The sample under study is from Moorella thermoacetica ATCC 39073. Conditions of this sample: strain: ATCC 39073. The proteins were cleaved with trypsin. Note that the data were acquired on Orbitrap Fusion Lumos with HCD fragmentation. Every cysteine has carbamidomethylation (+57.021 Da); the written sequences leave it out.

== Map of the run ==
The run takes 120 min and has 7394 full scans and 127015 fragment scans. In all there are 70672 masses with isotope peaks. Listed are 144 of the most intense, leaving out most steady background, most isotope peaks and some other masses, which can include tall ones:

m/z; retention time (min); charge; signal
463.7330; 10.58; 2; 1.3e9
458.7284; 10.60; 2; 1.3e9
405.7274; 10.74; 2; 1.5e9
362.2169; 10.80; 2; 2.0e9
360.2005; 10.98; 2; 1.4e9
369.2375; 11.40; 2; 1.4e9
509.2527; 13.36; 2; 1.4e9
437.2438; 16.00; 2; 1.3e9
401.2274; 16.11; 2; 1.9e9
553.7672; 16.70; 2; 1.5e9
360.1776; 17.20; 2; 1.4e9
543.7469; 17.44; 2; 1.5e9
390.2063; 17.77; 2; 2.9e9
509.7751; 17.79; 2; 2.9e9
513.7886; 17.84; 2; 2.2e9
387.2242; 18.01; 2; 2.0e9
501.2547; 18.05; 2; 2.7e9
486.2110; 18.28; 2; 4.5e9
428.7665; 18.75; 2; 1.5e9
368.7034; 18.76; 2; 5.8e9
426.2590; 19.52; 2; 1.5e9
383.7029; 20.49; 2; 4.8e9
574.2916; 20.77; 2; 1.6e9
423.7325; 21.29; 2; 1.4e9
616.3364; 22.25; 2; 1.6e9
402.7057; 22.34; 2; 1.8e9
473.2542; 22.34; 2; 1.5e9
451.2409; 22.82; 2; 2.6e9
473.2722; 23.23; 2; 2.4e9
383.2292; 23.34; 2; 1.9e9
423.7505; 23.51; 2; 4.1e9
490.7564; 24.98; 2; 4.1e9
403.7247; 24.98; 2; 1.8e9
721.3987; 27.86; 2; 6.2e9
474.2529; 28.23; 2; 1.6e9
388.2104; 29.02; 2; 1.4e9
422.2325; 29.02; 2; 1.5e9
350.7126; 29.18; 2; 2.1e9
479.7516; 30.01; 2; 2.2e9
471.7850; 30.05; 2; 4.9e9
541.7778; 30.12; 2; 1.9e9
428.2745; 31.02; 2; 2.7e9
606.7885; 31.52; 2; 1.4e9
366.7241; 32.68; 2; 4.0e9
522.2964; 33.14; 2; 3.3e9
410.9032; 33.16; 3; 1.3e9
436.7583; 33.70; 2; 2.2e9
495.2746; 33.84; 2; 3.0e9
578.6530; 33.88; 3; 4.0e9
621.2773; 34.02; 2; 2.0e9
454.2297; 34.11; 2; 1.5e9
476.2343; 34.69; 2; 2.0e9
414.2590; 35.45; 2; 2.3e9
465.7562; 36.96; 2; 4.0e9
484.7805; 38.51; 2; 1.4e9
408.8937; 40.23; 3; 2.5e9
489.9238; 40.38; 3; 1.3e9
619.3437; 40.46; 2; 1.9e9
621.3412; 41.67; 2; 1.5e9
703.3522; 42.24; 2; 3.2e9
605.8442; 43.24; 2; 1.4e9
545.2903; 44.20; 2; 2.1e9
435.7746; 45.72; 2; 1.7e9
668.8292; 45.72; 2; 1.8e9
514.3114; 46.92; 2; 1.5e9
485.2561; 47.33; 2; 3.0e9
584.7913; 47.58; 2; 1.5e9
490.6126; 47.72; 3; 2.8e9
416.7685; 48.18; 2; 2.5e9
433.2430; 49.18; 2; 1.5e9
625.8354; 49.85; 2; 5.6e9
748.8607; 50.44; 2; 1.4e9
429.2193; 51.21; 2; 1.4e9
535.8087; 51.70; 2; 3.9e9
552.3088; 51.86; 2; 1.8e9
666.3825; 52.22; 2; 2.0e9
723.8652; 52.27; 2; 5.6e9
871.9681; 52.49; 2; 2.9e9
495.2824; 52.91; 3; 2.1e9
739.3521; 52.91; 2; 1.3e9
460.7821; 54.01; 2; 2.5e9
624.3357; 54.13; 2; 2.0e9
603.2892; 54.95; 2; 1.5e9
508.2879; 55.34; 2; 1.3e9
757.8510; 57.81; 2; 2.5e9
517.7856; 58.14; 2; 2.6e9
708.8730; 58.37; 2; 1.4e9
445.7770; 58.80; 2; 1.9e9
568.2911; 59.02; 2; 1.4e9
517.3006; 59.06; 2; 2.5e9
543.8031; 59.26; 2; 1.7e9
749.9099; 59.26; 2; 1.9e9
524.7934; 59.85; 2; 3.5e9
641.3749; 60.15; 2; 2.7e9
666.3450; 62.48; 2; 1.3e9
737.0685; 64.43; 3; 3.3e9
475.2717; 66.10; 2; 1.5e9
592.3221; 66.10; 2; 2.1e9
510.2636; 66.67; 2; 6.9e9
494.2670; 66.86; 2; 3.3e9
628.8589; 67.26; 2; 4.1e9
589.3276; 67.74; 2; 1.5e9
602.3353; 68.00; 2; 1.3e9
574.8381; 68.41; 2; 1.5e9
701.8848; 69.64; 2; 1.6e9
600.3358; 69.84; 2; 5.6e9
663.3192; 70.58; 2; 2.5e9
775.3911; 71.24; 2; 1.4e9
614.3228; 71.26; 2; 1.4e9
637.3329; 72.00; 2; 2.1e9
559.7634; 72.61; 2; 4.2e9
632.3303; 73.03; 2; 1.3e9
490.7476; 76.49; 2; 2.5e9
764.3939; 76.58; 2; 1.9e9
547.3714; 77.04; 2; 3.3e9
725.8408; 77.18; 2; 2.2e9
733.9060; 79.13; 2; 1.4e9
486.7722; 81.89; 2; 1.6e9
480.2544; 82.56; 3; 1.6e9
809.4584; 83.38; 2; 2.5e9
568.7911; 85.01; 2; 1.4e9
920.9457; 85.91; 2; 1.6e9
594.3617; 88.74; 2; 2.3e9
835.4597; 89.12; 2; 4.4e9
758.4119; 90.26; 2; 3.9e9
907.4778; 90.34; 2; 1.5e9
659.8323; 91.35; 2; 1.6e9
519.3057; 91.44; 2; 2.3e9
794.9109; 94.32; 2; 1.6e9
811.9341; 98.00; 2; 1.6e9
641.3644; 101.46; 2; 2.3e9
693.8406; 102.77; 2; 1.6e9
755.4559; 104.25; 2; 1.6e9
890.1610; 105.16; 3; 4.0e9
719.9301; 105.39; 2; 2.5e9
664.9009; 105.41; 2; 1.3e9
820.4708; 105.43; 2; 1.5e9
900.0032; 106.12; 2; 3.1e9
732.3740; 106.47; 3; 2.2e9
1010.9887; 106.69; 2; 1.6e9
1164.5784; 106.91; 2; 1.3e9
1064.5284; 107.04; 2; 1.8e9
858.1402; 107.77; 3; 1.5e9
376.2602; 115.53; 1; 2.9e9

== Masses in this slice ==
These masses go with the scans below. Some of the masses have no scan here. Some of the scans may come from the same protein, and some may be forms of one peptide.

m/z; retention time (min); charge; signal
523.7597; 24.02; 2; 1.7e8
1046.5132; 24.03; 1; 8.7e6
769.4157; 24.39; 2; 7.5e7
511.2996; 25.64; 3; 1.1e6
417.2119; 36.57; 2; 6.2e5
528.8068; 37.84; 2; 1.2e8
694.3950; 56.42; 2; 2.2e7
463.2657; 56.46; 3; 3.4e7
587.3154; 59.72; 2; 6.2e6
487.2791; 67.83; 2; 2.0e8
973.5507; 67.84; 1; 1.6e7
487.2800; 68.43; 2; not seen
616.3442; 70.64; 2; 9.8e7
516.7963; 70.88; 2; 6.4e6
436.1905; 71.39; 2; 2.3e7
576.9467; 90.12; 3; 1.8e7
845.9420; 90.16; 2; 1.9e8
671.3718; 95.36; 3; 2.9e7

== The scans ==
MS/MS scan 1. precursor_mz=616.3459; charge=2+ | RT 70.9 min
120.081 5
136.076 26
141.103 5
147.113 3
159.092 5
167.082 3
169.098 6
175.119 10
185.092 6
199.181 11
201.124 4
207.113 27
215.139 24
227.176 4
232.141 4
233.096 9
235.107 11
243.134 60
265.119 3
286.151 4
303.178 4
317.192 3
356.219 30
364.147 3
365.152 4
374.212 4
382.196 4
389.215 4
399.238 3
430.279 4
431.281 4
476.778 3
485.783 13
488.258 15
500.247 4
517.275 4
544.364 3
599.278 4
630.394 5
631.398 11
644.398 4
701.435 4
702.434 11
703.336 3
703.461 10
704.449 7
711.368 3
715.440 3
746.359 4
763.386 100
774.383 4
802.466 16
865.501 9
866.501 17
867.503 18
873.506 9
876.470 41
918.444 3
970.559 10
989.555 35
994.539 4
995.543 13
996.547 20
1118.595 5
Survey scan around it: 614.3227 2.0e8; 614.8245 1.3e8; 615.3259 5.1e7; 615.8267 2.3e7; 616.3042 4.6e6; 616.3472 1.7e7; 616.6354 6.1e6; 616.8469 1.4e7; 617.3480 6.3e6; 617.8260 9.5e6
Peak identities:
ion	m/z
y7	763.39
b2	243.13
y8	876.47
y9	989.56
b3	356.22
a2	215.14
y5	488.26
LI-CO internal	199.18
y1	175.12
imm. F	120.08
y10	1118.60
y3	303.18
y7 2+	382.20
LI internal	227.18
y4	374.21
y3-NH3	286.15
y2	232.14
y7-NH3	746.36
Sequence: LELIFQNAAGR
ID confidence: near certain

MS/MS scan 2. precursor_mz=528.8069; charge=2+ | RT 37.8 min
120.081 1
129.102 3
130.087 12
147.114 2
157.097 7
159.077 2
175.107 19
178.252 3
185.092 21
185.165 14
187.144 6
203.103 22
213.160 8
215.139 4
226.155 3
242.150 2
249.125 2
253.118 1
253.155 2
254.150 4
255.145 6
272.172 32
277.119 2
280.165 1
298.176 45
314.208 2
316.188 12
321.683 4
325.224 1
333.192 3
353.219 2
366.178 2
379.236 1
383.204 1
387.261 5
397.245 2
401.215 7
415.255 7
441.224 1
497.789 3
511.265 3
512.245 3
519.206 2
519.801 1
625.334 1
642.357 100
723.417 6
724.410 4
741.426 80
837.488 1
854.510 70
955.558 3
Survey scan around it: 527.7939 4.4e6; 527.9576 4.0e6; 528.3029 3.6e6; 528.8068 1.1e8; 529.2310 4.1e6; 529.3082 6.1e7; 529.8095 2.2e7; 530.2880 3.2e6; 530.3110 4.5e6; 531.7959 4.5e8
Peak identities:
ion	m/z
y5	642.36
y6	741.43
y7	854.51
b3-H2O	298.18
y2	272.17
b2	203.10
b2-H2O	185.09
a2	175.11
LV-CO internal	185.17
b3	316.19
LV internal	213.16
b4	415.26
y3	401.22
y6-H2O	723.42
y2-NH3	255.15
TL-CO internal	187.14
a4	387.26
TL internal	215.14
y5 2+	321.68
y4-NH3	512.25
y8	955.56
y4-H2O	511.27
b4-H2O	397.25
IQ internal	242.15
TLV internal	314.21
prec-H2O 2+	519.80
y5-NH3	625.33
y3-H2O	383.20
y7-NH3	837.49
Sequence: TTLVIQEPR
ID confidence: near certain

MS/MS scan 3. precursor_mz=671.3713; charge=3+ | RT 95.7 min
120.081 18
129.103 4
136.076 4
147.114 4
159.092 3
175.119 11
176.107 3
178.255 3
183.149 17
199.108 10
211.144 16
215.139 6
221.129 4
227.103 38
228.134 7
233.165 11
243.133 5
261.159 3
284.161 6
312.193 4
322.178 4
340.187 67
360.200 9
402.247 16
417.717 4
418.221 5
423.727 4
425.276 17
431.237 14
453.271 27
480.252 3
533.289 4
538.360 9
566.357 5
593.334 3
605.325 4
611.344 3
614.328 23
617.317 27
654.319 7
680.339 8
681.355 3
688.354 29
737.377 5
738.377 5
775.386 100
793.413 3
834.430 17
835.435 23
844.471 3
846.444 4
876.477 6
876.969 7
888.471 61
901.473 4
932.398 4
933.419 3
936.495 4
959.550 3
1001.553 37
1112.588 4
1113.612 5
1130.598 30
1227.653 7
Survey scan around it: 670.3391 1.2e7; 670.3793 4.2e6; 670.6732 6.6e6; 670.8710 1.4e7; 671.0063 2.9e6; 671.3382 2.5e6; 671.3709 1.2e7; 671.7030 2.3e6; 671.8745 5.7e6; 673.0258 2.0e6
Peak identities: -
Sequence: unassigned
Seems to contain ions of: LPELLSAWAGGAR (2+), giving y1 175.12, b2 211.14, b3 340.19, y4 360.20, y5 431.24, b4 453.27, b5 566.36, y6 617.32, y7 688.35, y8 775.39, y9 888.47, y10 1001.55, y11 1130.60, y12 1227.65

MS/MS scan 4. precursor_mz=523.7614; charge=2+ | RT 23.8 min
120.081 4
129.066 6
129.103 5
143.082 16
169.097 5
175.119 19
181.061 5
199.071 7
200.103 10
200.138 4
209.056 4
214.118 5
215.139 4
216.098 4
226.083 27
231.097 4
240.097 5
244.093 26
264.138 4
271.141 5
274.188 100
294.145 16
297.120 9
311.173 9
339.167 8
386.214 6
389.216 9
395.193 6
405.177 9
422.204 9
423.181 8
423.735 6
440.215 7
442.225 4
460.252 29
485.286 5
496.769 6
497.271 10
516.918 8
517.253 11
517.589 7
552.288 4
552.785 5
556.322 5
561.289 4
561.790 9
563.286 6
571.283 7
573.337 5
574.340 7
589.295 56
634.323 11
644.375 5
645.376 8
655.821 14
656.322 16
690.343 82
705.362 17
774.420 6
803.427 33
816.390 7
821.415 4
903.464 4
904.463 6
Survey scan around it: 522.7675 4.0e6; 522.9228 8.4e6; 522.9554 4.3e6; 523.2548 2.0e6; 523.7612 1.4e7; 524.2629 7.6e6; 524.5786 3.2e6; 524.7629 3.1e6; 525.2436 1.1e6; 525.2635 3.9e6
Peak identities:
ion	m/z
y2	274.19
y6	690.34
y5	589.30
y7	803.43
y4	460.25
b2-H2O	226.08
b2	244.09
y1	175.12
y3	389.22
b3-H2O	339.17
b4-H2O	440.22
y5-H2O	571.28
LT internal	215.14
a2	216.10
TE internal	231.10
Sequence: ENLTEADVR
ID confidence: near certain

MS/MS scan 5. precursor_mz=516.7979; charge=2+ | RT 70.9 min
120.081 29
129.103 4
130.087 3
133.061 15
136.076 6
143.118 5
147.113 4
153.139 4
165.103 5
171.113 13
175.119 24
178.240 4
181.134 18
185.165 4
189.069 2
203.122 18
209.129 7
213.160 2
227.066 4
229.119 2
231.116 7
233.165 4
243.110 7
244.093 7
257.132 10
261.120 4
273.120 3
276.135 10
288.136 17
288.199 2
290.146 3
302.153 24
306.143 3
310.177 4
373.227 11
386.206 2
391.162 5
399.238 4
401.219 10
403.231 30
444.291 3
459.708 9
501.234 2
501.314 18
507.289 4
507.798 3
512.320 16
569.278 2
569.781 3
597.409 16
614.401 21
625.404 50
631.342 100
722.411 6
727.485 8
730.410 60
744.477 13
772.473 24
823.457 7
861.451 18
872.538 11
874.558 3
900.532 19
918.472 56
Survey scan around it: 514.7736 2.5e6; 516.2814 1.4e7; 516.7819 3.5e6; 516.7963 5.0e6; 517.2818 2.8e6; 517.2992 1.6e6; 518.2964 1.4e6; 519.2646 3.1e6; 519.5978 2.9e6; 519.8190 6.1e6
Peak identities:
ion	m/z
b5	625.40
imm. F	120.08
b6	772.47
b7	900.53
b4	512.32
a5	597.41
y1	133.06
a6	744.48
a7	872.54
y2-H2O	243.11
y2-NH3	244.09
y3-NH3	391.16
b3	399.24
y2	261.12
Sequence: RLELIFQN
ID confidence: near certain

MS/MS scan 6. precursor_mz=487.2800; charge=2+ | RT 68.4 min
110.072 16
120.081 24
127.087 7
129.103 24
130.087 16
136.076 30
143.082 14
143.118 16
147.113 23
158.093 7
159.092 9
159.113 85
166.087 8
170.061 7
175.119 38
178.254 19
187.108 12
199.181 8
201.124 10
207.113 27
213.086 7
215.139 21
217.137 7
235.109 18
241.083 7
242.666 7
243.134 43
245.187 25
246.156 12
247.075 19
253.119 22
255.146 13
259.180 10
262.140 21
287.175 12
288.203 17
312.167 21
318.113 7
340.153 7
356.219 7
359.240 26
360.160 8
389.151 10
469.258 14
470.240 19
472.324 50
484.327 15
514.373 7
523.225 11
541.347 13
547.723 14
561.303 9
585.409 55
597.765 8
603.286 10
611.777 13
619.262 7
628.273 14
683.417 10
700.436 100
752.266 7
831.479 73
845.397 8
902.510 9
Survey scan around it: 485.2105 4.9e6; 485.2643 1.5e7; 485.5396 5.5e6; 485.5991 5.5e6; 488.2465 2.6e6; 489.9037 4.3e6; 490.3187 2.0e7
Peak identities:
ion	m/z
y6	700.44
y7	831.48
y5	585.41
y4	472.32
y1	175.12
y3	359.24
b2	143.08
y2	246.16
b4	389.15
y8	902.51
MDL internal	360.16
y1-NH3	158.09
AMD internal	318.11
Sequence: AAMDLILAR
ID confidence: near certain

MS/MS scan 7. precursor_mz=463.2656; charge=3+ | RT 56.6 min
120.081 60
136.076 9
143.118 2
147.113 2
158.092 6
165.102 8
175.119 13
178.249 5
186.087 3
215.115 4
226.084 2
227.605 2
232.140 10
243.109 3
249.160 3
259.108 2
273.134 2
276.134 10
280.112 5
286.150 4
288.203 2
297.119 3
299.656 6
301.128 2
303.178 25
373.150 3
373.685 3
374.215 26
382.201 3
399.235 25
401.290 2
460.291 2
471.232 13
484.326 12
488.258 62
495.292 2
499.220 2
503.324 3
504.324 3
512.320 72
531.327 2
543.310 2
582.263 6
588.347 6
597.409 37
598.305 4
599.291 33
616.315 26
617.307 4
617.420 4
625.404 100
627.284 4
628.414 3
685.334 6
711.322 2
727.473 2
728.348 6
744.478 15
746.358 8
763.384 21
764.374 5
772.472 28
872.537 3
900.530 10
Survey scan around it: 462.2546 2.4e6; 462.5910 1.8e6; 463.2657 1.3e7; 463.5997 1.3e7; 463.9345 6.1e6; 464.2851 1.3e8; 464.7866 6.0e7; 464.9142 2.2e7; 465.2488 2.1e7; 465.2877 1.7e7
Compared with scan 1, the neutral mass is about 156.10 Da heavier. Shared peaks include that scan's y1, y2, y3, y4, y5 and y7. Shifted by that mass: that scan's b2 to 399.24 (b3 here), b3 to 512.32 (b4 here).
Peak identities:
ion	m/z
b5	625.40
b4	512.32
y5	488.26
imm. F	120.08
a5	597.41
y6-NH3	599.29
b6	772.47
y4	374.22
y6	616.32
b3	399.24
y3	303.18
y7	763.38
a6	744.48
y1	175.12
y5-NH3	471.23
a4	484.33
FQ internal	276.13
y2	232.14
b7	900.53
y7-NH3	746.36
y1-NH3	158.09
y2-NH3	215.12
y3-NH3	286.15
NA internal	186.09
y7-NH3 2+	373.69
QN internal	243.11
a7	872.54
b4-NH3	495.29
b9 2+	543.31
Sequence: RLELIFQNAAGR
ID confidence: near certain
Looks chimeric with: HYLGVDLGATAIR (3+), giving y2 288.20, b2 301.13, y4 460.29, y5 531.33, y6 588.35, b6 685.33

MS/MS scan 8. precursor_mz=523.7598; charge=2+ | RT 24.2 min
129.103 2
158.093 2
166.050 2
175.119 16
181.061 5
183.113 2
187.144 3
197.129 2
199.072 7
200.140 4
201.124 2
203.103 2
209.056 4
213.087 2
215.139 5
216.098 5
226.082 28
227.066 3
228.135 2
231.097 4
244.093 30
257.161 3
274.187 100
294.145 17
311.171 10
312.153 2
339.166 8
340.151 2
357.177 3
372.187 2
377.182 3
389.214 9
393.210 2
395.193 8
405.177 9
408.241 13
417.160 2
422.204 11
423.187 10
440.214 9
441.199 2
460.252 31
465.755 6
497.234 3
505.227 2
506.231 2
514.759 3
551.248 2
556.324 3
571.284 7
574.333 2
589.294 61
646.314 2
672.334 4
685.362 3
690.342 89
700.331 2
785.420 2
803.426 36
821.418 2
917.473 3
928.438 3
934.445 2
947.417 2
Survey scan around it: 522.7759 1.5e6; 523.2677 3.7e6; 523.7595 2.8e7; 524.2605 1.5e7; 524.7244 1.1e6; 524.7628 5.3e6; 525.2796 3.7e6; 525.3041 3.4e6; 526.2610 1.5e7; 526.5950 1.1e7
Same precursor as scan 4 and at about the same time. The peaks in common include that scan's b2, y1, y2, y3, y4, y5, y6 and y7.
Peak identities:
ion	m/z
y2	274.19
y6	690.34
y5	589.29
y7	803.43
y4	460.25
b2	244.09
b2-H2O	226.08
y1	175.12
y3	389.21
b4-H2O	440.21
b3-H2O	339.17
y5-H2O	571.28
a2	216.10
LT internal	215.14
TE internal	231.10
y6-H2O	672.33
NL-CO internal	200.14
y2-NH3	257.16
b3	357.18
LT-CO internal	187.14
y8	917.47
prec-H2O 2+	514.76
b2-NH3	227.07
b3-NH3	340.15
TEAD internal	417.16
b4-NH3	441.20
y7-H2O	785.42
TE-H2O internal	213.09
y1-NH3	158.09
y7-H2O 2+	393.21
TE-CO internal	203.10
NL internal	228.14
LT-H2O internal	197.13
y3-NH3	372.19
Sequence: ENLTEADVR
ID confidence: near certain

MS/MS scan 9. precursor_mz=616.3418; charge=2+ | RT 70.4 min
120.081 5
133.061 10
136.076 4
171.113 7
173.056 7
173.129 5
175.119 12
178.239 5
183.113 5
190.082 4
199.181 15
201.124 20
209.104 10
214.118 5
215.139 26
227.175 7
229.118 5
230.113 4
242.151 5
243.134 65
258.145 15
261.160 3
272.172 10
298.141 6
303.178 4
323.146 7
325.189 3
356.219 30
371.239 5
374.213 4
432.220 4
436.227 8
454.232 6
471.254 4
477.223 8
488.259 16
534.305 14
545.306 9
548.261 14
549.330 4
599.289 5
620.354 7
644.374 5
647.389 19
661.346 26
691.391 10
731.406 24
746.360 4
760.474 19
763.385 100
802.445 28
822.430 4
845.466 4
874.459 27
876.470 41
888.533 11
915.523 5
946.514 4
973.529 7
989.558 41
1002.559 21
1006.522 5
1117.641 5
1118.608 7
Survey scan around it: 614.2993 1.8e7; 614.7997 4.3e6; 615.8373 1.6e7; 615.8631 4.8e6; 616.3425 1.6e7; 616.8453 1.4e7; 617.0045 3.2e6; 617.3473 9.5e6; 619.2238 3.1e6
The same precursor as scan 1. The peaks in common include scan 1's b3, y1, y3, y4, y5, y7, y8 and y9.
Peak identities:
ion	m/z
y7	763.39
b2	243.13
y8	876.47
y9	989.56
b3	356.22
a2	215.14
y5	488.26
LI-CO internal	199.18
y1	175.12
LI internal	227.18
y6-NH3	599.29
imm. F	120.08
y4	374.21
y3	303.18
y7-NH3	746.36
IF internal	261.16
Sequence: LELIFQNAAGR
ID confidence: near certain
Looks chimeric with: EVSLASVIQER (2+), giving b2 229.12, y3 432.22, y4 545.31, y5 644.37, y6 731.41, y7 802.45, y8 915.52, y9 1002.56

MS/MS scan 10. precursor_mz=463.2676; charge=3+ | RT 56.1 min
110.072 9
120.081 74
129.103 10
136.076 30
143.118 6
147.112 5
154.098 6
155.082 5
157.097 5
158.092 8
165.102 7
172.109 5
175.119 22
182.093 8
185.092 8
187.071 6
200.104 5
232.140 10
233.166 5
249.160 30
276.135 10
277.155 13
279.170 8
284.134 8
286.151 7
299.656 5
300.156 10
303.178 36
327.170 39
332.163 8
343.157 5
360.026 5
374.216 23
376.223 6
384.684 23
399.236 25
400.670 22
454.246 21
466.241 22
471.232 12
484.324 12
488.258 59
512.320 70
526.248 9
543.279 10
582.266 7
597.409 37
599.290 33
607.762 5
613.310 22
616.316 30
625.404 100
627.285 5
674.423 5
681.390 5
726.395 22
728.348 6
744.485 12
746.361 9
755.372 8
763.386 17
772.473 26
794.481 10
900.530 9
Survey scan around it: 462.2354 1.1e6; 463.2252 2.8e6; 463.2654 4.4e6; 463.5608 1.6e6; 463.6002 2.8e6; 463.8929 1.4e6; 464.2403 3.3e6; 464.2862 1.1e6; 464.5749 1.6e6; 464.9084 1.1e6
The same precursor as scan 7 and at about the same time. Shared peaks include scan 7's b7, y1, y2, y3, y4, y5, y6 and y7.
Peak identities:
ion	m/z
b5	625.40
imm. F	120.08
b4	512.32
y5	488.26
a5	597.41
y3	303.18
y6-NH3	599.29
y6	616.32
b6	772.47
b3	399.24
y4	374.22
y1	175.12
y7	763.39
a4	484.32
y5-NH3	471.23
y2	232.14
FQ internal	276.14
y7-NH3	746.36
b7	900.53
y1-NH3	158.09
y3-NH3	286.15
AAG internal	200.10
Sequence: RLELIFQNAAGR
ID confidence: near certain

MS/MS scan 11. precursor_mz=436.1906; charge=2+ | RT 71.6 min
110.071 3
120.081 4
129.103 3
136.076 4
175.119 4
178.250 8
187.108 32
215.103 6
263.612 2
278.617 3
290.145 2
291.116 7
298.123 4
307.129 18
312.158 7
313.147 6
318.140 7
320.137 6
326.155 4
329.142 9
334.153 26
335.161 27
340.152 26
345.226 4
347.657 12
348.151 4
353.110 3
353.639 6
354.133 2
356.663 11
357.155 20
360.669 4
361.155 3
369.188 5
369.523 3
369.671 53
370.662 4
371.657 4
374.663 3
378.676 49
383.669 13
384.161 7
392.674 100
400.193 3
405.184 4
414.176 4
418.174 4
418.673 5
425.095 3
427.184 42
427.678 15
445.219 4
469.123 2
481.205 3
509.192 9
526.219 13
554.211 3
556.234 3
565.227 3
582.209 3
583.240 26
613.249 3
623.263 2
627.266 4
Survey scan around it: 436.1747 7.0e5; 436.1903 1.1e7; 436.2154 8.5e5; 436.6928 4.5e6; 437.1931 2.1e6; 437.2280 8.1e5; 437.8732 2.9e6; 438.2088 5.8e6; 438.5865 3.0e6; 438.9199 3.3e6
Peak identities:
ion	m/z
prec-H2O 2+	427.18
a2	187.11
prec-NH3 2+	427.68
b2	215.10
a5	554.21
y5	556.23
b5	582.21
b4	469.12
Sequence: DVTDIIAS + a calcium ion in place of two protons (+37.947 Da) (site open)
ID confidence: toss-up

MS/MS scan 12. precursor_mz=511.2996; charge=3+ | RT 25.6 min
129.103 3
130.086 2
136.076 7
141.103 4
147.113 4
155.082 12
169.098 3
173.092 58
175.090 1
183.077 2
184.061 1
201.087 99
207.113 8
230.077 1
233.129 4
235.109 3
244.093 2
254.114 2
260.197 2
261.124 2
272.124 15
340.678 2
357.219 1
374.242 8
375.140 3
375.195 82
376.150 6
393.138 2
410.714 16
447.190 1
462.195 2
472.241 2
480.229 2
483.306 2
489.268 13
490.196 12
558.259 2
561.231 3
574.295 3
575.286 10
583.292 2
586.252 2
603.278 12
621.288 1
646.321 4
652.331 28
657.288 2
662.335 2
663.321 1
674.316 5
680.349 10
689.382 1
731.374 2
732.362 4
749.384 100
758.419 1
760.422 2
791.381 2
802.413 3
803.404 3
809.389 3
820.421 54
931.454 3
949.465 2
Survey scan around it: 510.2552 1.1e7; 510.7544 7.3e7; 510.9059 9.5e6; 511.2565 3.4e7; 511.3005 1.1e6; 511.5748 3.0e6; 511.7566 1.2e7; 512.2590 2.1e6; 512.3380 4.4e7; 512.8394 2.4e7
Peak identities: -
Sequence: none found
Seems to contain ions of: AEAPYDNIK (2+), giving y1 147.11, b2 201.09, y2 260.20, b3 272.12, y3 374.24, y4 489.27, y5 652.33, y6 749.38, y7 820.42, y8 949.47

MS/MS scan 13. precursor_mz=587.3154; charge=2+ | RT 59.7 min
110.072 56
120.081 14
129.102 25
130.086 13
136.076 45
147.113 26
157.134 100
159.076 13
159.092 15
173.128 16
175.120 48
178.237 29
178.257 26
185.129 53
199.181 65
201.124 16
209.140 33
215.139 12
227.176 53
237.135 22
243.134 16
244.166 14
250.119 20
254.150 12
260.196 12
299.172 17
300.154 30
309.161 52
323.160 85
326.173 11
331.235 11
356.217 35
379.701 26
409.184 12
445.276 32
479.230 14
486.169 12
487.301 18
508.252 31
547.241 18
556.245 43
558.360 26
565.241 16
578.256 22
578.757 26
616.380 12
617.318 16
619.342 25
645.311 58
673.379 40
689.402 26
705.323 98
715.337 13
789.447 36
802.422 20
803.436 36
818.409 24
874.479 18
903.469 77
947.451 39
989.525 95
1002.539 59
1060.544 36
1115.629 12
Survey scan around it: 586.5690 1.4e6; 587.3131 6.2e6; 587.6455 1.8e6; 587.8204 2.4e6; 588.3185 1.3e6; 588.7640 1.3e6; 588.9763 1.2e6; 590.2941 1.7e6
Peak identities:
ion	m/z
y7	705.32
a2	199.18
b2	227.18
y9	947.45
y10	1060.54
b3	356.22
y1	147.11
y1-H2O	129.10
y8	818.41
y5	479.23
y1-NH3	130.09
Sequence: LLELPEGSMGK
ID confidence: near certain
Looks chimeric with: HVVDGHIVTEWVVNR (3+), giving y1 175.12, b2 237.14, y4 487.30, b5 508.25, b6 645.31, y5 673.38, y6 802.42, y7 903.47, y8 1002.54, y9 1115.63

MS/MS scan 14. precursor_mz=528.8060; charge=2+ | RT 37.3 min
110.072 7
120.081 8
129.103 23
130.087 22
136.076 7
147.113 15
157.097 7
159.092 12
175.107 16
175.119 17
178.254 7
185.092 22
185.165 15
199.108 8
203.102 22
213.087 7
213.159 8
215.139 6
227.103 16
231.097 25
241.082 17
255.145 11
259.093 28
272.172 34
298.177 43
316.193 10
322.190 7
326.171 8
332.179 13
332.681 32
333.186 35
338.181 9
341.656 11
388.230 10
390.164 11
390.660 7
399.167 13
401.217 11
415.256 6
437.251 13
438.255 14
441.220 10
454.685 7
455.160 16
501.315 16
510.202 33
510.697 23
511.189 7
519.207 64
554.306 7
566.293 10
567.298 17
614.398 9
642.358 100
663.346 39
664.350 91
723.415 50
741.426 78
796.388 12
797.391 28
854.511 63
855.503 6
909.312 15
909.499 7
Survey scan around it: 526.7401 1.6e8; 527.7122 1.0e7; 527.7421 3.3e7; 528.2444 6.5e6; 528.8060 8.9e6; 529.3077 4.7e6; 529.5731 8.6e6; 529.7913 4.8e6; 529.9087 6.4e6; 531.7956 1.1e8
The same precursor as scan 2. Shared peaks include scan 2's b2, b4, y2, y3, y5, y6 and y7.
Peak identities:
ion	m/z
y5	642.36
y6	741.43
y7	854.51
y6-H2O	723.42
b3-H2O	298.18
y2	272.17
b2-H2O	185.09
b2	203.10
y1	175.12
a2	175.11
y3	401.22
y2-NH3	255.15
b4	415.26
Sequence: TTLVIQEPR
ID confidence: near certain

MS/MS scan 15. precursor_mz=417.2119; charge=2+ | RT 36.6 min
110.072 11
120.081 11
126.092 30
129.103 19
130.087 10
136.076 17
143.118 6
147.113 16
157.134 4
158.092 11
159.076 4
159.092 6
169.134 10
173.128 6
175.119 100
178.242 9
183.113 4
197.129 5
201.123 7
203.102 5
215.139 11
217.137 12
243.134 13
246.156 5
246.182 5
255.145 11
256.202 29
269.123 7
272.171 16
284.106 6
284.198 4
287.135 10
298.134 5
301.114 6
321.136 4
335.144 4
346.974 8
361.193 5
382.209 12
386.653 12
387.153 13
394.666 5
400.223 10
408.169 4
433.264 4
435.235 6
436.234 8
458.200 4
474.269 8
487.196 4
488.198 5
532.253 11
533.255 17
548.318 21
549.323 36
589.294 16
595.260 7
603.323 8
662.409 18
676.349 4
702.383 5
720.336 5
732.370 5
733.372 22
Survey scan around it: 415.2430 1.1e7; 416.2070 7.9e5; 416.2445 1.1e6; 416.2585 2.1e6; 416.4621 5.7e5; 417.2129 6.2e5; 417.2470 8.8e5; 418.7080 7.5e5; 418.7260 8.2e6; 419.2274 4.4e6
Peak identities:
ion	m/z
y1	175.12
y5	589.29
a2	217.14
y1-NH3	158.09
y4	474.27
y6	720.34
Sequence: LMDLADR
ID confidence: toss-up
Alternatives: MLDDLAR (long shot)
Another sequence also explains some of the peaks.

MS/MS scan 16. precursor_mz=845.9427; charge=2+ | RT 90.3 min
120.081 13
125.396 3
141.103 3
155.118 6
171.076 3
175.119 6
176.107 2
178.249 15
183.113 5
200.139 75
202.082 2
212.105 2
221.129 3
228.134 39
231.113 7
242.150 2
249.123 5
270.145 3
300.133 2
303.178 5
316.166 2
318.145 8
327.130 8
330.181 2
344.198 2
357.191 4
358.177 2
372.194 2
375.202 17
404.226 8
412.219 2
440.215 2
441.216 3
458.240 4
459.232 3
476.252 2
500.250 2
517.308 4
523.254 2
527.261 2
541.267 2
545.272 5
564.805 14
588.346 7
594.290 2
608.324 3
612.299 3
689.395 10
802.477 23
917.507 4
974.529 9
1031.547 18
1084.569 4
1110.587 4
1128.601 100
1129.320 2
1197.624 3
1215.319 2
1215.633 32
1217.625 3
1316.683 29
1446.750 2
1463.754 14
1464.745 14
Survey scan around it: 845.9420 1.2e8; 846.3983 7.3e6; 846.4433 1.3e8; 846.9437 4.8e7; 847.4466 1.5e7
Peak identities:
ion	m/z
y12	1128.60
a2	200.14
b2	228.13
y13	1215.63
y14	1316.68
y8	802.48
y11	1031.55
b3	375.20
y15 isotope	1464.75
y12 2+	564.81
y15	1463.75
imm. F	120.08
y7	689.40
y10	974.53
y4	404.23
PGGD internal	327.13
FT-H2O internal	231.11
y6	588.35
y1	175.12
FT internal	249.12
b5-H2O	545.27
y3	303.18
b4-H2O	458.24
y9	917.51
y12-H2O	1110.59
y5	517.31
b3-H2O	357.19
y13 2+	608.32
y13-H2O	1197.62
FT-CO internal	221.13
PGGDL internal	440.22
PGG internal	212.11
b4	476.25
b3-NH3	358.18
Sequence: NIFTSPGGDLTAITGAR
ID confidence: near certain

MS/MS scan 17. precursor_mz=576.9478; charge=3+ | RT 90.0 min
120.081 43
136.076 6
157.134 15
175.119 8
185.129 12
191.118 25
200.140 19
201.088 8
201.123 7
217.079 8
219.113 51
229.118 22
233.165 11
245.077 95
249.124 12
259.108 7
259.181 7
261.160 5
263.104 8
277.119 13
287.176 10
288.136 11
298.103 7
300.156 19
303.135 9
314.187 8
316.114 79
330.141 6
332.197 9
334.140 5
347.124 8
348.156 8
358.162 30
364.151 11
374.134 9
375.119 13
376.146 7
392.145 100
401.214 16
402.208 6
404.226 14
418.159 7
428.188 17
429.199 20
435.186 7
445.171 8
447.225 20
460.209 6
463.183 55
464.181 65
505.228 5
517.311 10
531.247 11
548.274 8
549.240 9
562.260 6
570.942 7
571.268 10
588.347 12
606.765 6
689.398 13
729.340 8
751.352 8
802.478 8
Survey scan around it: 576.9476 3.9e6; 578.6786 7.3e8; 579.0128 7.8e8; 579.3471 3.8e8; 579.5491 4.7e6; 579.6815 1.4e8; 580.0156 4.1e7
Peak identities:
ion	m/z
imm. F	120.08
a2	200.14
y4	404.23
y7	689.40
y6	588.35
prec-NH3 3+	571.27
y5	517.31
y15 2+	751.35
y1	175.12
y8	802.48
prec-H2O 3+	570.94
Sequence: NIFTSPGGDLTAITGAR with a calcium ion in place of two protons (+37.947 Da); the site is not settled
ID confidence: toss-up

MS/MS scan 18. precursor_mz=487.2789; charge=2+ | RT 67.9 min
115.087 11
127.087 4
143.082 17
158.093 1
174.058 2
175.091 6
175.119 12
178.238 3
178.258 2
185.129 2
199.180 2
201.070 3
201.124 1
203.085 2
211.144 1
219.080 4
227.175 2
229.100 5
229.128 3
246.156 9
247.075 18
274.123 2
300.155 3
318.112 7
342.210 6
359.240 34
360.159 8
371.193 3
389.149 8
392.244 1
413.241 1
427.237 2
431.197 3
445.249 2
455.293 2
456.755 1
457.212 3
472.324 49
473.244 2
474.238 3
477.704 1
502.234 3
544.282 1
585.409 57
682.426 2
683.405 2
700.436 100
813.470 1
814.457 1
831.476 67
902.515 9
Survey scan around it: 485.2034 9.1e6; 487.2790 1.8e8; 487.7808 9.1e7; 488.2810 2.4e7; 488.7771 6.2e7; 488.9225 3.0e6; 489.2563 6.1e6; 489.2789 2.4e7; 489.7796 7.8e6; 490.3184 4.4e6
The same precursor as scan 6. The peaks in common include scan 6's y1, y2, y3, y4, y5, y6, y7 and y8.
Peak identities:
ion	m/z
y6	700.44
y7	831.48
y5	585.41
y4	472.32
y3	359.24
MD internal	247.08
b2	143.08
y1	175.12
a2	115.09
y2	246.16
y8	902.52
MDL internal	360.16
b4	389.15
AMD internal	318.11
y3-NH3	342.21
AM-CO internal	175.09
MD-CO internal	219.08
AMDL internal	431.20
y2-NH3	229.13
b5	502.23
a5	474.24
LI internal	227.18
y4-NH3	455.29
LI-CO internal	199.18
b3	274.12
MDLI internal	473.24
AM internal	203.09
LA internal	185.13
y6-NH3	683.41
y6-H2O	682.43
y7-H2O	813.47
y1-NH3	158.09
y7-NH3	814.46
Sequence: AAMDLILAR
ID confidence: near certain

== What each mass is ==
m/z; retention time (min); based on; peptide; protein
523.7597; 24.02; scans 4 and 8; ENLTEADVR; DUF2922 domain-containing protein (Q2RHJ6)
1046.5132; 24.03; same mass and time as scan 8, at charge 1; ENLTEADVR; DUF2922 domain-containing protein (Q2RHJ6)
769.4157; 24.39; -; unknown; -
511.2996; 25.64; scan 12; unknown; -
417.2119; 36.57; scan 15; LMDLADR (uncertain); BREX system P-loop protein BrxC (Q2RGB0), if the peptide is right
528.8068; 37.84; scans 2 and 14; TTLVIQEPR; DUF2922 domain-containing protein (Q2RHJ6)
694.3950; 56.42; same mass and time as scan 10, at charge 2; RLELIFQNAAGR; DUF2922 domain-containing protein (Q2RHJ6)
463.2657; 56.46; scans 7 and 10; RLELIFQNAAGR; DUF2922 domain-containing protein (Q2RHJ6)
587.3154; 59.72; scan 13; LLELPEGSMGK; UPF0122 protein Moth_0965 (Q2RJV9)
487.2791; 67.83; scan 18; AAMDLILAR; DUF2922 domain-containing protein (Q2RHJ6)
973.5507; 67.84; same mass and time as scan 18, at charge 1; AAMDLILAR; DUF2922 domain-containing protein (Q2RHJ6)
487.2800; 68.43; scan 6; AAMDLILAR; DUF2922 domain-containing protein (Q2RHJ6)
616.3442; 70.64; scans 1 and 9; LELIFQNAAGR; DUF2922 domain-containing protein (Q2RHJ6)
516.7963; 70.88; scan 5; RLELIFQN; DUF2922 domain-containing protein (Q2RHJ6)
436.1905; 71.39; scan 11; DVTDIIAS, carrying a calcium ion in place of two protons (+37.947 Da) at an undetermined site (only a guess); DUF2922 domain-containing protein (Q2RHJ6), if the peptide is right
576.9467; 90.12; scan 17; NIFTSPGGDLTAITGAR plus a calcium ion in place of two protons (+37.947 Da), site not determined (only a guess); DUF2922 domain-containing protein (Q2RHJ6), if the peptide is right
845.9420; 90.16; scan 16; NIFTSPGGDLTAITGAR; DUF2922 domain-containing protein (Q2RHJ6)
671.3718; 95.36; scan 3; unknown; -

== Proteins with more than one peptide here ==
- Scans 1, 2, 4, 5, 6, 7, 8, 9, 10, 14, 16 and 18: 7 peptides of DUF2922 domain-containing protein (Moth_1792, Q2RHJ6). These scans cover residues 5-16 and 18-61 of its 73 residues. Scans 11 and 17 may belong here too.